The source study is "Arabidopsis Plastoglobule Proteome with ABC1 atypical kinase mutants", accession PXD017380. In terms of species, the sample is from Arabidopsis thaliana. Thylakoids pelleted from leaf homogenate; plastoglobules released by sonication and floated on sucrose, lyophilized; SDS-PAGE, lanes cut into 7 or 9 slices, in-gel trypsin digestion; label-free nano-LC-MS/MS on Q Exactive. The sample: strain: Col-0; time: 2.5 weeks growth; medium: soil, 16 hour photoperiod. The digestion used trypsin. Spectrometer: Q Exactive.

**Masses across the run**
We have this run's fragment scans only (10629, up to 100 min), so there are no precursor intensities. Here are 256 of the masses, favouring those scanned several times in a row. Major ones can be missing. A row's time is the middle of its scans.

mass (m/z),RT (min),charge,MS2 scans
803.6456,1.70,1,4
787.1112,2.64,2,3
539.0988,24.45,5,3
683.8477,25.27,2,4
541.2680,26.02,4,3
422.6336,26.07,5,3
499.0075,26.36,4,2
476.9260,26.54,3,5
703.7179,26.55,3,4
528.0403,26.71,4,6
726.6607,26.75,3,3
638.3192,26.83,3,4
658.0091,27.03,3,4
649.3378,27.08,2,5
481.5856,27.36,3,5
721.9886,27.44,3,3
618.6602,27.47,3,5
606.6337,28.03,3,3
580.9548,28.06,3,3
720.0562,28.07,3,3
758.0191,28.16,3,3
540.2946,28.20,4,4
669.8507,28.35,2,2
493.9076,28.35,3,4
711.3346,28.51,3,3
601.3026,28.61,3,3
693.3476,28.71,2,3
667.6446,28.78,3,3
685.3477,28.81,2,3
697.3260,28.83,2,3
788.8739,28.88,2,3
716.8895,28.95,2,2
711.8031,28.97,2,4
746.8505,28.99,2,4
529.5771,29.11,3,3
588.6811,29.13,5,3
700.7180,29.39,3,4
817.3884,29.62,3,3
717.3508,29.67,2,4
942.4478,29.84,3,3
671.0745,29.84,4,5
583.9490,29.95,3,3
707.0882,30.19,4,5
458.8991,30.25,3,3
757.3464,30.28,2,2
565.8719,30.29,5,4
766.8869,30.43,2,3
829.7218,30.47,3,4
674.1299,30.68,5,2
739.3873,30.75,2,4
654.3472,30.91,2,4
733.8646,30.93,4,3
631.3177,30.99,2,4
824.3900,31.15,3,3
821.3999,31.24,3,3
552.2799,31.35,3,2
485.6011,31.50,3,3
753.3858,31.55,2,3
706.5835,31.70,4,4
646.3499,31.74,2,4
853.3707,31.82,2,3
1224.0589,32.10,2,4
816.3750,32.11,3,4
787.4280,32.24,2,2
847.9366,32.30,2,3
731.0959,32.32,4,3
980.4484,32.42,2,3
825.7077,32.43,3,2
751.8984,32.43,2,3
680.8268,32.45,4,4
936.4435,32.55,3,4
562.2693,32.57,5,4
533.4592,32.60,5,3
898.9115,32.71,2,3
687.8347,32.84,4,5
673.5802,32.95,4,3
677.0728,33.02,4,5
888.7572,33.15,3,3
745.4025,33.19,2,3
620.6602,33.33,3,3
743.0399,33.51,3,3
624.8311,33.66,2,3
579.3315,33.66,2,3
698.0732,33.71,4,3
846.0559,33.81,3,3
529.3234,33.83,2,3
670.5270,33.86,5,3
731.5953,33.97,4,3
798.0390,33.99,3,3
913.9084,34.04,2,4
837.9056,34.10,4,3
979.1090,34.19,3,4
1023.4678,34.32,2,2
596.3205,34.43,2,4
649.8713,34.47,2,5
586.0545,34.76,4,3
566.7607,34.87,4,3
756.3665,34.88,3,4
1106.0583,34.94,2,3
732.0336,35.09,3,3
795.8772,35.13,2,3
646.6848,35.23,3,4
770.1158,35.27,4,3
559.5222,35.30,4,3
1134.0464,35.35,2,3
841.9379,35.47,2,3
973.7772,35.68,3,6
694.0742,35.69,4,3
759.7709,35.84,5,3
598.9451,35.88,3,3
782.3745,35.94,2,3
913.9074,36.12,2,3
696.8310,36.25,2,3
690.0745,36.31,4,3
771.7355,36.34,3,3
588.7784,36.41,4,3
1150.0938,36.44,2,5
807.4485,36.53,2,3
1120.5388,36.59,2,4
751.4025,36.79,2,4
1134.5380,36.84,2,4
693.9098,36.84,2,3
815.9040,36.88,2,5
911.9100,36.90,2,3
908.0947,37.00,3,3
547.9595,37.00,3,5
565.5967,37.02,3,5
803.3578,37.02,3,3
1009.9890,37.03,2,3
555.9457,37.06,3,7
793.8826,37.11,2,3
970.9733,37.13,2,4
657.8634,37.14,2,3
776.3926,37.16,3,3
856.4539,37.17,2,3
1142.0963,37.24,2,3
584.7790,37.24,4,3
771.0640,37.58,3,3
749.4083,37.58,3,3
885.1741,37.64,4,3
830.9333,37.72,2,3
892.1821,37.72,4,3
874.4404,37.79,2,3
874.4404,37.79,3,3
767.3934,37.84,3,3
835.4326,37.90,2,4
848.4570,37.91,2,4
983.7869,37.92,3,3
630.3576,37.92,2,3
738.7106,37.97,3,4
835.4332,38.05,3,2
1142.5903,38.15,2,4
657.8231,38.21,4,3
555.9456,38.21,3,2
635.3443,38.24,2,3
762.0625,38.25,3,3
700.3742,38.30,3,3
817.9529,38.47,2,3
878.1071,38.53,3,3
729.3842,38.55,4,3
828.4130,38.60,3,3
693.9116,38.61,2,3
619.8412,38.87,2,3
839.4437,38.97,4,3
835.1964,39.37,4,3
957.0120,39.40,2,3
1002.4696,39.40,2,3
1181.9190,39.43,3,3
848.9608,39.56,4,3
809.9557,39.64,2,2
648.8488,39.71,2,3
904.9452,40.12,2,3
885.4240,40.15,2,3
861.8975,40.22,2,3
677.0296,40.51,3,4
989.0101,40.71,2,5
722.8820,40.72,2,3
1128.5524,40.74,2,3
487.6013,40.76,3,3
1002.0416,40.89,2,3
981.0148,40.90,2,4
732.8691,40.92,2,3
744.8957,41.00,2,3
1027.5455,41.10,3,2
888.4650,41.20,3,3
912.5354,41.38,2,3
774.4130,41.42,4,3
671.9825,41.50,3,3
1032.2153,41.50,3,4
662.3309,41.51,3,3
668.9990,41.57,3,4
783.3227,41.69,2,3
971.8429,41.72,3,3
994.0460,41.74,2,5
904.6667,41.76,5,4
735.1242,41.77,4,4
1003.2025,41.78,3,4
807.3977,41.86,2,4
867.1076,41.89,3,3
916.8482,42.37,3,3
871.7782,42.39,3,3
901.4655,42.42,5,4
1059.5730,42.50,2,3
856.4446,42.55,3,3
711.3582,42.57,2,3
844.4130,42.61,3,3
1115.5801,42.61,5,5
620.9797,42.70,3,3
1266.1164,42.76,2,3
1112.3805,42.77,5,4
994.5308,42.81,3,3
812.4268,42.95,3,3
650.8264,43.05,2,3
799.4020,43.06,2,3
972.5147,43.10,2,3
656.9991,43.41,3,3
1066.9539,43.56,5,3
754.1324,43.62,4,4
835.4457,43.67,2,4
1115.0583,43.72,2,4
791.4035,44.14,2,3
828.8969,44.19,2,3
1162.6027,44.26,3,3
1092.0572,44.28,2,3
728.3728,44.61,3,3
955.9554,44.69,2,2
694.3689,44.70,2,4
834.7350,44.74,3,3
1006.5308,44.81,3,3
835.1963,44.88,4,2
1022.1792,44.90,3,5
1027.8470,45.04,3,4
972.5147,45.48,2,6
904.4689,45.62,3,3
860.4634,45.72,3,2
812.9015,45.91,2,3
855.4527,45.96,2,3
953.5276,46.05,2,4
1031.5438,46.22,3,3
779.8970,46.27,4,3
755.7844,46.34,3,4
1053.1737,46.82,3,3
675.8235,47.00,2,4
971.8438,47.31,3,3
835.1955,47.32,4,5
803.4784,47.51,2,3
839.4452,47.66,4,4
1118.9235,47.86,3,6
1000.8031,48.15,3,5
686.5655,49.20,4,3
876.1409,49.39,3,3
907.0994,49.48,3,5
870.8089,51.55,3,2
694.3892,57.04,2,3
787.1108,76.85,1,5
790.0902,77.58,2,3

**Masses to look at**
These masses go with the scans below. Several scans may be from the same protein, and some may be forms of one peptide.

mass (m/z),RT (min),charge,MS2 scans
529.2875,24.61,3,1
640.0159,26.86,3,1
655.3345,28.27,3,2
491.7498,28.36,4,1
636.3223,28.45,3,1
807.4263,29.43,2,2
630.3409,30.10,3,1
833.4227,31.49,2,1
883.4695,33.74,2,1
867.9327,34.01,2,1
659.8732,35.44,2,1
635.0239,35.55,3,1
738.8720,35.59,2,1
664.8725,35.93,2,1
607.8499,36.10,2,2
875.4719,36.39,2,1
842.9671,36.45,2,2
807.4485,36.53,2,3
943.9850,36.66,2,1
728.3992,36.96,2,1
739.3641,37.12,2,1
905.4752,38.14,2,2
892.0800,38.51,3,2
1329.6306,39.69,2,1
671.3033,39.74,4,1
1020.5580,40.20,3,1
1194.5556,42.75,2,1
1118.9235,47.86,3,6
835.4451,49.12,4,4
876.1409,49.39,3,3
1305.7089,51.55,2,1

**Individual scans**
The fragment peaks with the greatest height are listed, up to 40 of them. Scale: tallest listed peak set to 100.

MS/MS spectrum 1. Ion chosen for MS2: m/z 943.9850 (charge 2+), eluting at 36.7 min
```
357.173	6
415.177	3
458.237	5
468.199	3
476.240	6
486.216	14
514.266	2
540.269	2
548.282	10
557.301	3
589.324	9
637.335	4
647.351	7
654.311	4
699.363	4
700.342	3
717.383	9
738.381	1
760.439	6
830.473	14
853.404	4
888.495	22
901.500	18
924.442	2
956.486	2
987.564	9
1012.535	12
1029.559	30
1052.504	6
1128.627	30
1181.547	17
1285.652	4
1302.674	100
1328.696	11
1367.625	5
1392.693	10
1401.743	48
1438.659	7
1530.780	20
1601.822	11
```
Interpreted peaks: 476.240 (y4); 589.324 (y5); 717.383 (y6); 830.473 (y7); 901.500 (y8); 1029.559 (y9); 1128.627 (y10); 1302.674 (y11); 1401.743 (y12); 1530.780 (y13); 1601.822 (y14); 357.173 (b4); 486.216 (b5); 699.363 (y6-18); 700.342 (y6-17); 1012.535 (y9-17); 1285.652 (y11-17)
Matches:
1) ADVAEVC(+71.04)VQALQLEEAK	highly likely, 90%
Protein: Uncharacterized protein At2g37660, chloroplastic (At2g37660, O80934)

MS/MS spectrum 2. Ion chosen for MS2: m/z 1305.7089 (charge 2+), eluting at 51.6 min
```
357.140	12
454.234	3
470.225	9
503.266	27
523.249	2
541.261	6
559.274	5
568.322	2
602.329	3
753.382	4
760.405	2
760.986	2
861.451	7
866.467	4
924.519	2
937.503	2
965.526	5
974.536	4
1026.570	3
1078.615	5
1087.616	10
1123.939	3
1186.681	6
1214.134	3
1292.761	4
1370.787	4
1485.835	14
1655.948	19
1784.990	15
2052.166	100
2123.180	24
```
Interpreted peaks: 503.266 (y4); 602.329 (y5); 760.405 (y7); 861.451 (y8); 974.536 (y9); 1087.616 (y10); 1186.681 (y11); 1370.787 (y13); 1485.835 (y14); 1655.948 (y16); 1784.990 (y17); 2052.166 (y20); 1026.570 (y20^2+); 2123.180 (y21); 559.274 (b6); 357.140 (b4-18); 470.225 (b5-18); 541.261 (b6-18)
Matches:
1) DTASIAPAVEGIDALVILTSAVPQMK	almost certain, 99%
Protein: Uncharacterized protein At2g37660, chloroplastic (At2g37660, O80934)

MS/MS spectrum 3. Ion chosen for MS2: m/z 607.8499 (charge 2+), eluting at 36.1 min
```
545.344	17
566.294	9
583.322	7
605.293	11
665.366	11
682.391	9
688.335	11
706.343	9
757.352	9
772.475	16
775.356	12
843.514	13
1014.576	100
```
Interpreted peaks: 545.344 (y4); 772.475 (y6); 843.514 (y7); 1014.576 (y9)
Matches:
1) SIGNANILVWK	highly likely, 90%
Protein: Uncharacterized protein At2g37660, chloroplastic (At2g37660, O80934)

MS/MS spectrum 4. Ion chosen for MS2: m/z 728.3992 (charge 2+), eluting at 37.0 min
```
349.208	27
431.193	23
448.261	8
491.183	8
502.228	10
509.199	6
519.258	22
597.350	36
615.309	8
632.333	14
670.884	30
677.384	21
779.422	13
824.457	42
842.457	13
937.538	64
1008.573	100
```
Interpreted peaks: no assignments
Matches: unassigned

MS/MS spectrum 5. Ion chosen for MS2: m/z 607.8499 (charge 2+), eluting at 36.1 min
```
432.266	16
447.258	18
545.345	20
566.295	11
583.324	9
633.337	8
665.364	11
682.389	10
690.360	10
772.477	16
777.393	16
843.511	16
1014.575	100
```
Same precursor as scan 3 and at about the same time. Shared peaks include scan 3's y4, y6, y7 and y9.
Interpreted peaks: 432.266 (y3); 545.345 (y4); 772.477 (y6); 843.511 (y7); 1014.575 (y9)
Matches:
1) SIGNANILVWK	almost certain, 99%
Protein: Uncharacterized protein At2g37660, chloroplastic (At2g37660, O80934)

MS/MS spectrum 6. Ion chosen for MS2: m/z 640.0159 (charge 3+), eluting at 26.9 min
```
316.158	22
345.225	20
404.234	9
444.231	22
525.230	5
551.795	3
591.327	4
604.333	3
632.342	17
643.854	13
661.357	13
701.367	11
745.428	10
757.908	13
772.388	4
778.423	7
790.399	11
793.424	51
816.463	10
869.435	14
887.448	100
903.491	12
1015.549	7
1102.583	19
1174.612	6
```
Interpreted peaks: 604.333 (y6); 661.357 (y7); 790.399 (y8); 887.448 (y9); 444.231 (y9^2+); 1015.549 (y10); 1102.583 (y11); 551.795 (y11^2+); 643.854 (y13^2+); 701.367 (y14^2+); 757.908 (y15^2+); 793.424 (y16^2+); 404.234 (b3); 632.342 (b5); 745.428 (b6); 816.463 (b7); 903.491 (b8); 772.388 (y8-18); 869.435 (y9-18); 778.423 (b15-18^2+)
Matches:
1) FK(+57.02)ALDLASKPEGTGTPTK	about even, 40%
2) (+57.02)-FKALDLASKPEGTGTPTK	less likely, 35%
Protein: Uncharacterized protein At2g37660, chloroplastic (At2g37660, O80934), if the peptide is right

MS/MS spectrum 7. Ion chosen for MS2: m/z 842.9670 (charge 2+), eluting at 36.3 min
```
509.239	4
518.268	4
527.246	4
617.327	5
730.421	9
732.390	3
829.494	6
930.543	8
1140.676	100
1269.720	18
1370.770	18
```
Interpreted peaks: 518.268 (y6); 730.421 (y8); 829.494 (y9); 930.543 (y10); 1140.676 (y12); 1269.720 (y13); 1370.770 (y14); 527.246 (b6-18)
Matches:
1) AAATTEPLTVLVTGAGGR	highly likely, 90%
Protein: Uncharacterized protein At2g37660, chloroplastic (At2g37660, O80934)

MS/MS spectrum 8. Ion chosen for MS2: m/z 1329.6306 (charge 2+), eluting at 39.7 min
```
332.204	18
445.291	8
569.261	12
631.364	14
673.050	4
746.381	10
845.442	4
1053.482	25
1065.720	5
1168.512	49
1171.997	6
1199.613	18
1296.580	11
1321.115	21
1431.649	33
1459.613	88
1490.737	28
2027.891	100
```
Interpreted peaks: 631.364 (y5); 746.381 (y6); 845.442 (y7); 1199.613 (y10); 1490.737 (y13); 1053.482 (b9); 1168.512 (b10); 1296.580 (b12); 1459.613 (b13); 2027.891 (b18); 1431.649 (a13); 1321.115 (parent-17^2+); 569.261 (int(PEQVD))
Matches:
1) GGRPEFFFDDGAYPEQVDWIGQK	highly likely, 90%
Protein: Uncharacterized protein At2g37660, chloroplastic (At2g37660, O80934)

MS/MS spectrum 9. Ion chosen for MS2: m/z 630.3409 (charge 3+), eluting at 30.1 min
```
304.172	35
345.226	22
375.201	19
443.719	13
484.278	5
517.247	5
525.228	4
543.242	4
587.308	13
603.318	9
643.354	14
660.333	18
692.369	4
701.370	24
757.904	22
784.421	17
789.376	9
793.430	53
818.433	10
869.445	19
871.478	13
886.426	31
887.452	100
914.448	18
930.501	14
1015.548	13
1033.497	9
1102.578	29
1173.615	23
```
Interpreted peaks: 887.452 (y9); 1015.548 (y10); 1102.578 (y11); 1173.615 (y12); 587.308 (y12^2+); 701.370 (y14^2+); 757.904 (y15^2+); 793.430 (y16^2+); 871.478 (y17^2+); 304.172 (b2); 375.201 (b3); 603.318 (b5); 643.354 (b12^2+); 869.445 (y9-18); 692.369 (y14-18^2+); 784.421 (y16-18^2+); 543.242 (int(PEGTGT))
Matches:
1) FK(+27.99)ALDLASKPEGTGTPTK	highly likely, 85%
Protein: Uncharacterized protein At2g37660, chloroplastic (At2g37660, O80934)

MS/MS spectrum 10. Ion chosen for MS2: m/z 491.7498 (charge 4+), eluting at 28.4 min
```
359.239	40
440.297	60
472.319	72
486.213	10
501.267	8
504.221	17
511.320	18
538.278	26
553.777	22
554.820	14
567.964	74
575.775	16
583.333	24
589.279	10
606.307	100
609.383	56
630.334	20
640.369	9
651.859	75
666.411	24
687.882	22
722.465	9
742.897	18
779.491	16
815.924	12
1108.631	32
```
Interpreted peaks: 359.239 (y3); 472.319 (y4); 609.383 (y5); 722.465 (y6); 779.491 (y7); 1108.631 (y11); 554.820 (y11^2+); 651.859 (y12^2+); 501.267 (y14^3+); 815.924 (y15^2+); 567.964 (y16^3+); 606.307 (y17^3+); 742.897 (y14-17^2+)
Matches:
1) FDAEQAH(+57.02)GANSGIHIALR	more likely than not, 65%
Protein: L-ascorbate peroxidase 1, cytosolic (APX1, Q05431), if the peptide is right

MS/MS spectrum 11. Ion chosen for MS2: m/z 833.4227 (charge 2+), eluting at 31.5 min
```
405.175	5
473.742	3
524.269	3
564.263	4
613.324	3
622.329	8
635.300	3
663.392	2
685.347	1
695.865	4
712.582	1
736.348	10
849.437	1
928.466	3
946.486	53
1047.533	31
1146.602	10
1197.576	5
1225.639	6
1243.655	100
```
Interpreted peaks: 564.263 (y5); 635.300 (y6); 736.348 (y7); 849.437 (y8); 946.486 (y9); 473.742 (y9^2+); 1047.533 (y10); 524.269 (y10^2+); 1146.602 (y11); 1243.655 (y12); 622.329 (y12^2+); 695.865 (y13^2+); 928.466 (y9-18); 1225.639 (y12-18); 613.324 (y12-18^2+); 405.175 (b4-18)
Matches:
1) STSFPVTPITANSESK	almost certain, 99%
Protein: Electron transfer flavoprotein subunit alpha, mitochondrial (ETFA, Q9C6I6)

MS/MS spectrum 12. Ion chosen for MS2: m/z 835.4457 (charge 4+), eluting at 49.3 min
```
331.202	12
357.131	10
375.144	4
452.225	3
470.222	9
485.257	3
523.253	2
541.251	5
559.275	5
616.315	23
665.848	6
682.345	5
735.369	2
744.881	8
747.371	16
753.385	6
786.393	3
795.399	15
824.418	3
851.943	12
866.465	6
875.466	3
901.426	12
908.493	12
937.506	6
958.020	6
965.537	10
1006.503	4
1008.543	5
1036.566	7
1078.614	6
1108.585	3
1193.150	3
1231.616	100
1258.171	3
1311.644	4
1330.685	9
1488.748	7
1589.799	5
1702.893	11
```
Against scan 2, the neutral mass is about 728.35 Da heavier. Recurring here: scan 2's b6. Shifted by that mass: scan 2's y4 to 1231.616 (y11 here), y5 to 1330.685 (y12 here), y7 to 1488.748 (y14 here), y8 to 1589.799 (y15 here), y9 to 1702.893 (y16 here).
Interpreted peaks: 331.202 (y3); 747.371 (y7); 875.466 (y8); 1006.503 (y9); 1231.616 (y11); 616.315 (y11^2+); 1330.685 (y12); 665.848 (y12^2+); 1488.748 (y14); 744.881 (y14^2+); 1589.799 (y15); 795.399 (y15^2+); 1702.893 (y16); 851.943 (y16^2+); 908.493 (y17^2+); 958.020 (y18^2+); 375.144 (b4); 559.275 (b6); 1311.644 (b14); 786.393 (y15-18^2+); 470.222 (b5-18); 541.251 (b6-18); 485.257 (int(PQMK))
Matches:
1) DTASIAPAVEGIDALVILTSAVPQMKPGFDPSK	highly likely, 90%
Protein: Uncharacterized protein At2g37660, chloroplastic (At2g37660, O80934)

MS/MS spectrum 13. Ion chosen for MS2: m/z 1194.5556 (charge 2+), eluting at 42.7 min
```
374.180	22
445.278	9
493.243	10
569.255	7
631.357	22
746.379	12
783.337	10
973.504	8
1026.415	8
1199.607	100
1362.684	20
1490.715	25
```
Relative to scan 8, the neutral mass is about 270.15 Da lighter. Recurring here: scan 8's y5, y6, y10 and y13. Moved by the same mass: that scan's b9 to 783.337 (b6 here), b12 to 1026.415 (b9 here).
Interpreted peaks: 445.278 (y4); 631.357 (y5); 746.379 (y6); 973.504 (y8); 1199.607 (y10); 1362.684 (y11); 1490.715 (y13); 783.337 (b6); 1026.415 (b9); 569.255 (int(PEQVD))
Matches:
1) PEFFFDDGAYPEQVDWIGQK	highly likely, 90%
Protein: Uncharacterized protein At2g37660, chloroplastic (At2g37660, O80934)

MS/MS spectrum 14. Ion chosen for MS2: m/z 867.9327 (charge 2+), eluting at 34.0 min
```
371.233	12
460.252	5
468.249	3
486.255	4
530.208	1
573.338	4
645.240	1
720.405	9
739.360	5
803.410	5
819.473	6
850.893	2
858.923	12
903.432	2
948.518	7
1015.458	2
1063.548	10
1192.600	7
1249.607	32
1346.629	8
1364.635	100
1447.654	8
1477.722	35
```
Interpreted peaks: 460.252 (y4); 573.338 (y5); 720.405 (y6); 819.473 (y7); 948.518 (y8); 1063.548 (y9); 1192.600 (y10); 1249.607 (y11); 1364.635 (y12); 1477.722 (y13); 739.360 (y13^2+); 803.410 (y14^2+); 371.233 (b3); 486.255 (b4); 1015.458 (b9); 1447.654 (b13); 1346.629 (y12-18); 468.249 (b4-18); 858.923 (parent-18^2+)
Matches:
1) EKIN(+0.98)GEDEVFIGDIR	almost certain, 99%
Protein: Uncharacterized protein At2g37660, chloroplastic (At2g37660, O80934)

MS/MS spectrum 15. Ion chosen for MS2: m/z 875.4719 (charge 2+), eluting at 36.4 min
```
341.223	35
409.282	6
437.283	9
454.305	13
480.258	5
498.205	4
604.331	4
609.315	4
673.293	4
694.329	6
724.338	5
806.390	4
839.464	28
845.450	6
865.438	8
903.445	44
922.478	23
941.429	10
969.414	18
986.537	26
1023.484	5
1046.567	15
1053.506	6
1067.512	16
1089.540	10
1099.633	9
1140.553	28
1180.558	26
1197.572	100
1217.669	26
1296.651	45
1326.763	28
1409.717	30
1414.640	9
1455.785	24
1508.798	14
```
Interpreted peaks: 480.258 (y4); 922.478 (y9); 1140.553 (y11); 1197.572 (y12); 1296.651 (y13); 1409.717 (y14); 1508.798 (y15); 341.223 (b3); 454.305 (b4); 1180.558 (y12-17); 437.283 (b4-17)
Matches:
1) QIVLVGSMGGTNINHPL	almost certain, 99%
Protein: Uncharacterized protein At2g37660, chloroplastic (At2g37660, O80934)

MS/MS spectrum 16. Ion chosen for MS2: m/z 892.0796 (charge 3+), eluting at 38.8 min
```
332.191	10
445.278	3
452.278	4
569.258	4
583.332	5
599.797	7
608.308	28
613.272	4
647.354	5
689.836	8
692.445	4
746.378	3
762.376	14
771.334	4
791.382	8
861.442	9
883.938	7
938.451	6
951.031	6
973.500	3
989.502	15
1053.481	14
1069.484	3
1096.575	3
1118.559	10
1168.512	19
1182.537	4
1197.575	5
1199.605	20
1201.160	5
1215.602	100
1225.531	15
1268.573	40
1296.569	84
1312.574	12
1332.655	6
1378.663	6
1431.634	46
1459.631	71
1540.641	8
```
Compared with scan 8, this peptide measures about 15.97 Da heavier. Recurring here: that scan's b9, b10, b12 and b13. Shifted by that mass: scan 8's y10 to 1215.602.
Interpreted peaks: 332.191 (y3); 445.278 (y4); 647.354 (y5); 762.376 (y6); 861.442 (y7); 989.502 (y8); 1118.559 (y9); 1215.602 (y10); 608.308 (y10^2+); 1378.663 (y11); 689.836 (y11^2+); 791.382 (b7); 938.451 (b8); 1053.481 (b9); 1168.512 (b10); 1225.531 (b11); 613.272 (b11^2+); 1296.569 (b12); 1459.631 (b13); 1197.575 (y10-18); 599.797 (y10-17^2+); 1268.573 (a12); 1431.634 (a13); 569.258 (int(PEQVD)); 771.334 (int(PEQVDW(+15.99)))
Matches:
1) GGRPEFFFDDGAYPEQVDW(+15.99)IGQK	highly likely, 90%
Protein: Uncharacterized protein At2g37660, chloroplastic (At2g37660, O80934)

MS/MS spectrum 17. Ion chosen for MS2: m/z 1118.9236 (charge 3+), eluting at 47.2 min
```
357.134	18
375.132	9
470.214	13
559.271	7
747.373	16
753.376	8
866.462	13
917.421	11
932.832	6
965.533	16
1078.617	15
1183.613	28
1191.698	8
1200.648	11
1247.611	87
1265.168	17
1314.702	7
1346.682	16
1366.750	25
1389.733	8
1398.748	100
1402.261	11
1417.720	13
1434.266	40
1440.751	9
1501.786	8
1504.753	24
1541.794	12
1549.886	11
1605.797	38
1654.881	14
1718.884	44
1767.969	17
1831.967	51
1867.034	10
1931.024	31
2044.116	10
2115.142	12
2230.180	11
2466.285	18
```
Compared with scan 12, this peptide measures about 16.00 Da heavier. Recurring here: scan 12's b6 and y7. Shifted by that mass: that scan's y11 to 1247.611, y12 to 1346.682, y14 to 1504.753, y15 to 1605.797, y16 to 1718.884.
Interpreted peaks: 747.373 (y7); 1247.611 (y11); 1346.682 (y12); 1417.720 (y13); 1504.753 (y14); 1605.797 (y15); 1718.884 (y16); 1831.967 (y17); 1931.024 (y18); 2044.116 (y19); 2115.142 (y20); 2230.180 (y21); 1200.648 (y23^2+); 1265.168 (y24^2+); 1314.702 (y25^2+); 1398.748 (y27^2+); 1434.266 (y28^2+); 559.271 (b6); 1183.613 (y11-64); 1440.751 (y14-64); 1541.794 (y15-64); 1654.881 (y16-64); 1767.969 (y17-64); 1867.034 (y18-64); 1366.750 (y27-64^2+); 1389.733 (y27-18^2+); 1402.261 (y28-64^2+)
Matches:
1) DTASIAPAVEGIDALVILTSAVPQM(+15.99)KPGFDPSK	almost certain, 99%
Protein: Uncharacterized protein At2g37660, chloroplastic (At2g37660, O80934)

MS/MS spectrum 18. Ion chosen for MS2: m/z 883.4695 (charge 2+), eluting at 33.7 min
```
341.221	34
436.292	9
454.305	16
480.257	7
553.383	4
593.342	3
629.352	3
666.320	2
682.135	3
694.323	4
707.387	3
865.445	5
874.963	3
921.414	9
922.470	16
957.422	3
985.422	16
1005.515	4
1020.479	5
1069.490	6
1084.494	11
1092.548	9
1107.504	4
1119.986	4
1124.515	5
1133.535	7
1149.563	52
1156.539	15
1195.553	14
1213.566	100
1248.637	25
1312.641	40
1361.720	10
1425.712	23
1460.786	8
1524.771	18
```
Compared with scan 15, this peptide measures about 16.00 Da heavier. The peaks in common include that scan's b3, b4, y4 and y9. Moved by the same mass: that scan's y11 to 1156.539, y12 to 1213.566, y13 to 1312.641, y14 to 1425.712, y15 to 1524.771.
Interpreted peaks: 480.257 (y4); 593.342 (y5); 707.387 (y6); 865.445 (y8); 922.470 (y9); 1069.490 (y10); 1156.539 (y11); 1213.566 (y12); 1312.641 (y13); 1425.712 (y14); 1524.771 (y15); 341.221 (b3); 454.305 (b4); 1005.515 (y10-64); 1092.548 (y11-64); 1149.563 (y12-64); 1195.553 (y12-18); 1248.637 (y13-64); 1361.720 (y14-64); 1460.786 (y15-64); 436.292 (b4-18); 874.963 (parent-17^2+)
Matches:
1) QIVLVGSM(+15.99)GGTNINHPL	almost certain, 99%
Protein: Uncharacterized protein At2g37660, chloroplastic (At2g37660, O80934)

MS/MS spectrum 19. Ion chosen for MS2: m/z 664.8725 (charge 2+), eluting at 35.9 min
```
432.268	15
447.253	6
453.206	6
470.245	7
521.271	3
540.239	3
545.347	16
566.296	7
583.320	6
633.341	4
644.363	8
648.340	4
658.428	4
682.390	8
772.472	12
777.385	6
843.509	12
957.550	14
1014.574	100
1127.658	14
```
Relative to scan 3, the neutral mass is about 114.05 Da heavier. Shared peaks include scan 3's y4, y6, y7 and y9.
Interpreted peaks: 545.347 (y4); 658.428 (y5); 772.472 (y6); 843.509 (y7); 957.550 (y8); 1014.574 (y9); 1127.658 (y10); 540.239 (b6-17)
Matches:
1) NSIGNANILVWK	almost certain, 99%
Protein: Uncharacterized protein At2g37660, chloroplastic (At2g37660, O80934)

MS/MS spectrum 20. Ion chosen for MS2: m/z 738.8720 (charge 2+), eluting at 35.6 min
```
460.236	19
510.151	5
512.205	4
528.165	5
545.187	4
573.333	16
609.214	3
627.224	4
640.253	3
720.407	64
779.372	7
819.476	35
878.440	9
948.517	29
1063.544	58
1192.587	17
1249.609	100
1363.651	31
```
Against scan 14, this peptide measures about 258.12 Da lighter. Recurring here: that scan's y5, y6, y7, y8, y9, y10 and y11.
Interpreted peaks: 573.333 (y5); 720.407 (y6); 819.476 (y7); 948.517 (y8); 1063.544 (y9); 1192.587 (y10); 1249.609 (y11); 1363.651 (y12); 512.205 (b5-17); 640.253 (b6-18)
Matches:
1) INGEDEVFIGDIR	almost certain, 99%
Protein: Uncharacterized protein At2g37660, chloroplastic (At2g37660, O80934)

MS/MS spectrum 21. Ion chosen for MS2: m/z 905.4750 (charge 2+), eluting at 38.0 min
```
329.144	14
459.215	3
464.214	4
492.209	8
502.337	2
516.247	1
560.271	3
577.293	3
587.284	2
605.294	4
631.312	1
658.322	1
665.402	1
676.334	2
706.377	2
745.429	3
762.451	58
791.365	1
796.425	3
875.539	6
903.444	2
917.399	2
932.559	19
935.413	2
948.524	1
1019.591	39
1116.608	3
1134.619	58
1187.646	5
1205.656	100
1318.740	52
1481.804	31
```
Interpreted peaks: 502.337 (y4); 665.402 (y5); 762.451 (y6); 875.539 (y7); 932.559 (y8); 1019.591 (y9); 1134.619 (y10); 1205.656 (y11); 1318.740 (y12); 1481.804 (y13); 329.144 (b3); 492.209 (b4); 605.294 (b5); 676.334 (b6); 791.365 (b7); 935.413 (b9); 745.429 (y6-17); 1116.608 (y10-18); 1187.646 (y11-18); 796.425 (y14-18^2+); 587.284 (b5-18); 658.322 (b6-18); 917.399 (b9-18); 464.214 (a4)
Matches:
1) AEQYLADSGIPYTIIR	almost certain, 99%
Protein: Uncharacterized protein At2g37660, chloroplastic (At2g37660, O80934)

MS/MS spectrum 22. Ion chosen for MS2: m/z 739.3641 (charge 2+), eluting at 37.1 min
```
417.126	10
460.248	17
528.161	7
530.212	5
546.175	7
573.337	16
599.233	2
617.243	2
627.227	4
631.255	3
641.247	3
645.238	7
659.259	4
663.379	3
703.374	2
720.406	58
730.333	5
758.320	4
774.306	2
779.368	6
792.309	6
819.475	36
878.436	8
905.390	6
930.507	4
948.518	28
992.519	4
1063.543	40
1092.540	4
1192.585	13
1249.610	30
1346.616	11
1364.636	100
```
Compared with scan 20, this peptide measures about 0.98 Da heavier. The peaks in common include that scan's y5, y6, y7, y8, y9, y10 and y11. Moved by the same mass: that scan's y12 to 1364.636.
Interpreted peaks: 460.248 (y4); 573.337 (y5); 720.406 (y6); 819.475 (y7); 948.518 (y8); 1063.543 (y9); 1192.585 (y10); 1249.610 (y11); 1364.636 (y12); 530.212 (b5); 659.259 (b6); 758.320 (b7); 905.390 (b8); 703.374 (y6-17); 930.507 (y8-18); 1346.616 (y12-18); 641.247 (b6-18); 631.255 (a6); 417.126 (int(N(+0.98)GED))
Matches:
1) IN(+0.98)GEDEVFIGDIR	almost certain, 99%
Protein: Uncharacterized protein At2g37660, chloroplastic (At2g37660, O80934)

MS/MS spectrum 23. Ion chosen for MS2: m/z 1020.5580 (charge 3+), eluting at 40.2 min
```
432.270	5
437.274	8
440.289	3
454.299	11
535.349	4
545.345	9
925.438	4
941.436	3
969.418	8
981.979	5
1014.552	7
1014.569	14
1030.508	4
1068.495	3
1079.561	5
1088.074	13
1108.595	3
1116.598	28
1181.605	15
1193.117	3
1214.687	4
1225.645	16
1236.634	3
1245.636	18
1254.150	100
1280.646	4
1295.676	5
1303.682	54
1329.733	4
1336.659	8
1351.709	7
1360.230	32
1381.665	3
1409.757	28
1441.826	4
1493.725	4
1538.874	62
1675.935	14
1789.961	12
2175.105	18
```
Interpreted peaks: 545.345 (y4); 1014.569 (y9); 1214.687 (y11); 1441.826 (y13); 1538.874 (y14); 1675.935 (y15); 1789.961 (y16); 1088.074 (y20^2+); 1116.598 (y21^2+); 1225.645 (y23^2+); 1254.150 (y24^2+); 1303.682 (y25^2+); 1360.230 (y26^2+); 1409.757 (y27^2+); 454.299 (b4); 1079.561 (y20-17^2+); 1245.636 (y24-17^2+); 1351.709 (y26-17^2+); 437.274 (b4-17); 1193.117 (b24-17^2+); 1014.552 (parent-18^3+); 440.289 (int(NILV))
Matches:
1) QIVLVGSMGGTNINHPLNSIGNANILVWK	almost certain, 99%
Protein: Uncharacterized protein At2g37660, chloroplastic (At2g37660, O80934)

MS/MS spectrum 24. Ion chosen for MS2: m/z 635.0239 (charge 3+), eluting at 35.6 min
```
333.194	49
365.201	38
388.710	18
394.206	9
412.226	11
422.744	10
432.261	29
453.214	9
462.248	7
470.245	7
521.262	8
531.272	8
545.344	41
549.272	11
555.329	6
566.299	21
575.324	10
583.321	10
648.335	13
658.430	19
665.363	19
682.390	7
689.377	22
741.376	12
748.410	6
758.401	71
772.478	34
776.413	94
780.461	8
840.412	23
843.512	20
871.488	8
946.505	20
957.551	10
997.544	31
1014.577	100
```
Compared with scan 19, the neutral mass is about 574.32 Da heavier. Shared peaks include that scan's y4, y5, y6, y7, y8 and y9.
Interpreted peaks: 333.194 (y2); 432.261 (y3); 545.344 (y4); 658.430 (y5); 772.478 (y6); 843.512 (y7); 957.551 (y8); 1014.577 (y9); 462.248 (b4); 575.324 (b5); 689.377 (b6); 776.413 (b7); 388.710 (b7^2+); 946.505 (b9); 566.299 (b11^2+); 997.544 (y9-17); 758.401 (b7-18); 871.488 (b8-18); 748.410 (a7)
Matches:
1) INHPLNSIGNANILVWK	almost certain, 99%
Protein: Uncharacterized protein At2g37660, chloroplastic (At2g37660, O80934)

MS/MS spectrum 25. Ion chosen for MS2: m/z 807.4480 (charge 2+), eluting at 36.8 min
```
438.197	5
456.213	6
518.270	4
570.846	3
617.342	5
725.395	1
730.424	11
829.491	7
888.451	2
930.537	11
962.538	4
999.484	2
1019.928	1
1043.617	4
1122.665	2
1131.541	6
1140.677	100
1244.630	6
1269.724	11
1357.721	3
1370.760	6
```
Compared with scan 7, the neutral mass is about 71.04 Da lighter. Recurring here: scan 7's y6, y8, y9, y10, y12, y13 and y14.
Interpreted peaks: 518.270 (y6); 617.342 (y7); 730.424 (y8); 829.491 (y9); 930.537 (y10); 1043.617 (y11); 1140.677 (y12); 570.846 (y12^2+); 1269.724 (y13); 1370.760 (y14); 1122.665 (y12-18); 456.213 (b5-18)
Matches:
1) AATTEPLTVLVTGAGGR	almost certain, 99%
Protein: Uncharacterized protein At2g37660, chloroplastic (At2g37660, O80934)

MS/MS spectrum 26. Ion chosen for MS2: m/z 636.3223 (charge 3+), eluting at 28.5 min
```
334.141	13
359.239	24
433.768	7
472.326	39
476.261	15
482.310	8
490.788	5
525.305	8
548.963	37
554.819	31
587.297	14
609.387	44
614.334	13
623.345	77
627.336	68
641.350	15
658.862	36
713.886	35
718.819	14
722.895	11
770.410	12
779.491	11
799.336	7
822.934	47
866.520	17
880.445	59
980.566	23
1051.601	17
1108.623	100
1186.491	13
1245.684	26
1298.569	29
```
Interpreted peaks: 359.239 (y3); 472.326 (y4); 609.387 (y5); 779.491 (y7); 866.520 (y8); 433.768 (y8^2+); 980.566 (y9); 490.788 (y9^2+); 1051.601 (y10); 1108.623 (y11); 554.819 (y11^2+); 1245.684 (y12); 623.345 (y12^2+); 658.862 (y13^2+); 722.895 (y14^2+); 822.934 (y16^2+); 880.445 (y17^2+); 587.297 (y17^3+); 334.141 (b3); 799.336 (b7); 1298.569 (b13); 614.334 (y12-18^2+); 713.886 (y14-18^2+)
Matches:
1) FDAEQAHGANSGIHIALR	almost certain, 99%
Protein: L-ascorbate peroxidase 1, cytosolic (APX1, Q05431)

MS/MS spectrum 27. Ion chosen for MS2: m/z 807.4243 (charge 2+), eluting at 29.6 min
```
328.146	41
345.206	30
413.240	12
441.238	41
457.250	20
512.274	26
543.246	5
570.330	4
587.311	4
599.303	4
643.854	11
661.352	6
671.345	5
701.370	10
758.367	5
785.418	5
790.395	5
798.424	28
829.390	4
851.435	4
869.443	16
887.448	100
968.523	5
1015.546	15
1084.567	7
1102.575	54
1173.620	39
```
Relative to scan 9, this peptide measures about 275.17 Da lighter. The peaks in common include scan 9's y9, y10, y11, y12, y12^2+ and y14^2+. Shifted by that mass: that scan's b5 to 328.146 (b3 here).
Interpreted peaks: 661.352 (y7); 790.395 (y8); 887.448 (y9); 1015.546 (y10); 1102.575 (y11); 1173.620 (y12); 587.311 (y12^2+); 643.854 (y13^2+); 701.370 (y14^2+); 328.146 (b3); 441.238 (b4); 512.274 (b5); 599.303 (b6); 869.443 (y9-18); 1084.567 (y11-18); 413.240 (a4); 798.424 (parent-18^2+); 543.246 (int(PEGTGT))
Matches:
1) (+27.99)-ALDLASKPEGTGTPTK	highly likely, 90%
Protein: Uncharacterized protein At2g37660, chloroplastic (At2g37660, O80934)

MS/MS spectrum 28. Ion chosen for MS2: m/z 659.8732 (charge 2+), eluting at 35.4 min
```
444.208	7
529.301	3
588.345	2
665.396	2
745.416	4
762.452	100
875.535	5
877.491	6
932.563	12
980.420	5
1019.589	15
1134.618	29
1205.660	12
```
Against scan 21, this peptide measures about 491.20 Da lighter. The peaks in common include scan 21's y5, y6, y7, y8, y9, y10 and y11. Moved by the same mass: that scan's b9 to 444.208 (b5 here).
Interpreted peaks: 665.396 (y5); 762.452 (y6); 875.535 (y7); 932.563 (y8); 1019.589 (y9); 1134.618 (y10); 1205.660 (y11); 444.208 (b5); 745.416 (y6-17)
Matches:
1) LADSGIPYTIIR	almost certain, 99%
Protein: Uncharacterized protein At2g37660, chloroplastic (At2g37660, O80934)

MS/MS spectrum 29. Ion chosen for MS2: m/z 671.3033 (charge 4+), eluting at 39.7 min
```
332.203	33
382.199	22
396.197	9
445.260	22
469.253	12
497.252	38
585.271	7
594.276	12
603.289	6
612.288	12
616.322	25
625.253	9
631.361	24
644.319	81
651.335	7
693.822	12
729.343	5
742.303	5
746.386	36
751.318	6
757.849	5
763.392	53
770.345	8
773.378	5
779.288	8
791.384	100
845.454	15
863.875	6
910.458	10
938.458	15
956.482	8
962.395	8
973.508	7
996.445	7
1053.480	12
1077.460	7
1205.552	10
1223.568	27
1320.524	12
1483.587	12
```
Compared with scan 8, this peptide measures about 23.94 Da heavier. Shared peaks include scan 8's b9, y5, y6 and y7. Shifted by that mass: scan 8's y10 to 1223.568.
Interpreted peaks: 631.361 (y5); 746.386 (y6); 845.454 (y7); 973.508 (y8); 1223.568 (y10); 612.288 (y10^2+); 693.822 (y11^2+); 729.343 (y12^2+); 757.849 (y13^2+); 497.252 (b5); 644.319 (b6); 791.384 (b7); 396.197 (b7^2+); 938.458 (b8); 1053.480 (b9); 956.482 (y8-17); 1205.552 (y10-18); 603.289 (y10-18^2+); 863.875 (y15-18^2+); 773.378 (b7-18); 770.345 (b14-17^2+); 469.253 (a5); 616.322 (a6); 763.392 (a7); 910.458 (a8)
Matches:
1) GGRPEFFFDDGAYPEQVDWIGQK and an aluminium ion in place of three protons (+23.958 Da), position not fixed by the fragments	highly likely, 90%
Protein: Uncharacterized protein At2g37660, chloroplastic (At2g37660, O80934)

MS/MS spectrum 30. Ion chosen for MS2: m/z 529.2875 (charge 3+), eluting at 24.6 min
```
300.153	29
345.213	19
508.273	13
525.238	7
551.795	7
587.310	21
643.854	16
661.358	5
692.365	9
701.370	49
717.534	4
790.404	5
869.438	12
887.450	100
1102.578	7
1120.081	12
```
Relative to scan 27, this peptide measures about 27.99 Da lighter. Shared peaks include that scan's y7, y8, y9, y11, y12^2+, y13^2+ and y14^2+. Moved by the same mass: scan 27's b3 to 300.153.
Interpreted peaks: 345.213 (y3); 661.358 (y7); 790.404 (y8); 887.450 (y9); 508.273 (y10^2+); 1102.578 (y11); 551.795 (y11^2+); 587.310 (y12^2+); 643.854 (y13^2+); 701.370 (y14^2+); 300.153 (b3); 869.438 (y9-18); 692.365 (y14-18^2+)
Matches:
1) ALDLASKPEGTGTPTK	almost certain, 99%
Protein: Uncharacterized protein At2g37660, chloroplastic (At2g37660, O80934)

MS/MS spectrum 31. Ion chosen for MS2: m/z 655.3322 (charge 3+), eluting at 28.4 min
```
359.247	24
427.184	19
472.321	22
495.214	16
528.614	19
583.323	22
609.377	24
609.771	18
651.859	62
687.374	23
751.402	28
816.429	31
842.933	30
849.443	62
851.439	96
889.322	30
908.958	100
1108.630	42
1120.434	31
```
Compared with scan 26, this peptide measures about 57.03 Da heavier. Shared peaks include that scan's y3, y4, y5 and y11. Moved by the same mass, divided by the ion's charge: scan 26's y12^2+ to 651.859, y13^2+ to 687.374, y14^2+ to 751.402, y16^2+ to 851.439, y17^2+ to 908.958.
Interpreted peaks: 359.247 (y3); 472.321 (y4); 609.377 (y5); 1108.630 (y11); 651.859 (y12^2+); 687.374 (y13^2+); 751.402 (y14^2+); 851.439 (y16^2+); 908.958 (y17^2+); 842.933 (y16-17^2+)
Matches:
1) FDAEQAH(+57.02)GANSGIHIALR	more likely than not, 70%
Protein: L-ascorbate peroxidase 1, cytosolic (APX1, Q05431), if the peptide is right

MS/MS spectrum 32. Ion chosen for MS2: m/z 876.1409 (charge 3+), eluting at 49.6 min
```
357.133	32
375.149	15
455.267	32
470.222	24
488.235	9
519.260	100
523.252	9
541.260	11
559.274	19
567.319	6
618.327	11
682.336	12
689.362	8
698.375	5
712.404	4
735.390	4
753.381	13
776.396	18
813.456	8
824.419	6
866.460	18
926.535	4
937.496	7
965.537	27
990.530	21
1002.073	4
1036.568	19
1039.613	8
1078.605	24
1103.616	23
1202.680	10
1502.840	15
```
Against scan 2, this peptide measures about 16.00 Da heavier. Shared peaks include scan 2's b6. Shifted by that mass: scan 2's y4 to 519.260, y5 to 618.327, y7 to 776.396, y9 to 990.530, y10 to 1103.616.
Interpreted peaks: 519.260 (y4); 618.327 (y5); 689.362 (y6); 776.396 (y7); 990.530 (y9); 1103.616 (y10); 1202.680 (y11); 375.149 (b4); 488.235 (b5); 559.274 (b6); 926.535 (y9-64); 1039.613 (y10-64); 470.222 (b5-18); 541.260 (b6-18)
Matches:
1) DTASIAPAVEGIDALVILTSAVPQM(+15.99)K	more likely than not, 80%
2) DTASIAPAVEGIDALVILTSAVP(+15.99)QMK	less likely, 10%
Protein: Uncharacterized protein At2g37660, chloroplastic (At2g37660, O80934)

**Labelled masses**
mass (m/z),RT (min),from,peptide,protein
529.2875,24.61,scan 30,ALDLASKPEGTGTPTK,At2g37660
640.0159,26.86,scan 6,FK(+57.02)ALDLASKPEGTGTPTK (only a guess),"At2g37660, if the peptide is right"
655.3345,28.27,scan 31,FDAEQAH(+57.02)GANSGIHIALR (uncertain),"APX1, if the peptide is right"
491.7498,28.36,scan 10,FDAEQAH(+57.02)GANSGIHIALR (uncertain),"APX1, if the peptide is right"
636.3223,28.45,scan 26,FDAEQAHGANSGIHIALR,APX1
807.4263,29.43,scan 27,(+27.99)-ALDLASKPEGTGTPTK,At2g37660
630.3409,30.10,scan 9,FK(+27.99)ALDLASKPEGTGTPTK,At2g37660
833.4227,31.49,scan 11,STSFPVTPITANSESK,ETFA
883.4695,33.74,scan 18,QIVLVGSM(+15.99)GGTNINHPL,At2g37660
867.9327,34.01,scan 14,EKIN(+0.98)GEDEVFIGDIR,At2g37660
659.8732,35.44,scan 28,LADSGIPYTIIR,At2g37660
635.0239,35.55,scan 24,INHPLNSIGNANILVWK,At2g37660
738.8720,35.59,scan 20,INGEDEVFIGDIR,At2g37660
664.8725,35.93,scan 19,NSIGNANILVWK,At2g37660
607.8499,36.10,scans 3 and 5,SIGNANILVWK,At2g37660
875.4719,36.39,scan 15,QIVLVGSMGGTNINHPL,At2g37660
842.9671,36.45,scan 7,AAATTEPLTVLVTGAGGR,At2g37660
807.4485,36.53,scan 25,AATTEPLTVLVTGAGGR,At2g37660
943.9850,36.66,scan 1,ADVAEVC(+71.04)VQALQLEEAK,At2g37660
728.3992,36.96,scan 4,unknown,-
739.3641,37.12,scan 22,IN(+0.98)GEDEVFIGDIR,At2g37660
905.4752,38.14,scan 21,AEQYLADSGIPYTIIR,At2g37660
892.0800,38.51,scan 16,GGRPEFFFDDGAYPEQVDW(+15.99)IGQK,At2g37660
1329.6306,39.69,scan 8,GGRPEFFFDDGAYPEQVDWIGQK,At2g37660
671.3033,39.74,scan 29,"GGRPEFFFDDGAYPEQVDWIGQK, carrying an aluminium ion in place of three protons (+23.958 Da) at an undetermined site",At2g37660
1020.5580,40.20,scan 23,QIVLVGSMGGTNINHPLNSIGNANILVWK,At2g37660
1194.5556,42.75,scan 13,PEFFFDDGAYPEQVDWIGQK,At2g37660
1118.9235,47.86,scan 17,DTASIAPAVEGIDALVILTSAVPQM(+15.99)KPGFDPSK,At2g37660
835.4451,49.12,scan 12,DTASIAPAVEGIDALVILTSAVPQMKPGFDPSK,At2g37660
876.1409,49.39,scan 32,DTASIAPAVEGIDALVILTSAVPQM(+15.99)K (site uncertain),At2g37660
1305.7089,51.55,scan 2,DTASIAPAVEGIDALVILTSAVPQMK,At2g37660

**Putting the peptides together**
- Scans 1, 2, 3, 5, 7, 8, 9, 12, 13, 14, 15, 16, 17, 18, 19, 20, 21, 22, 23, 24, 25, 27, 28, 29, 30 and 32: 18 peptides of Uncharacterized protein At2g37660, chloroplastic (At2g37660, O80934). These scans cover residues 70-87, 116-186, 199-227, 230-245 and 278-312 of its 325 residues. Scan 6 may belong here too.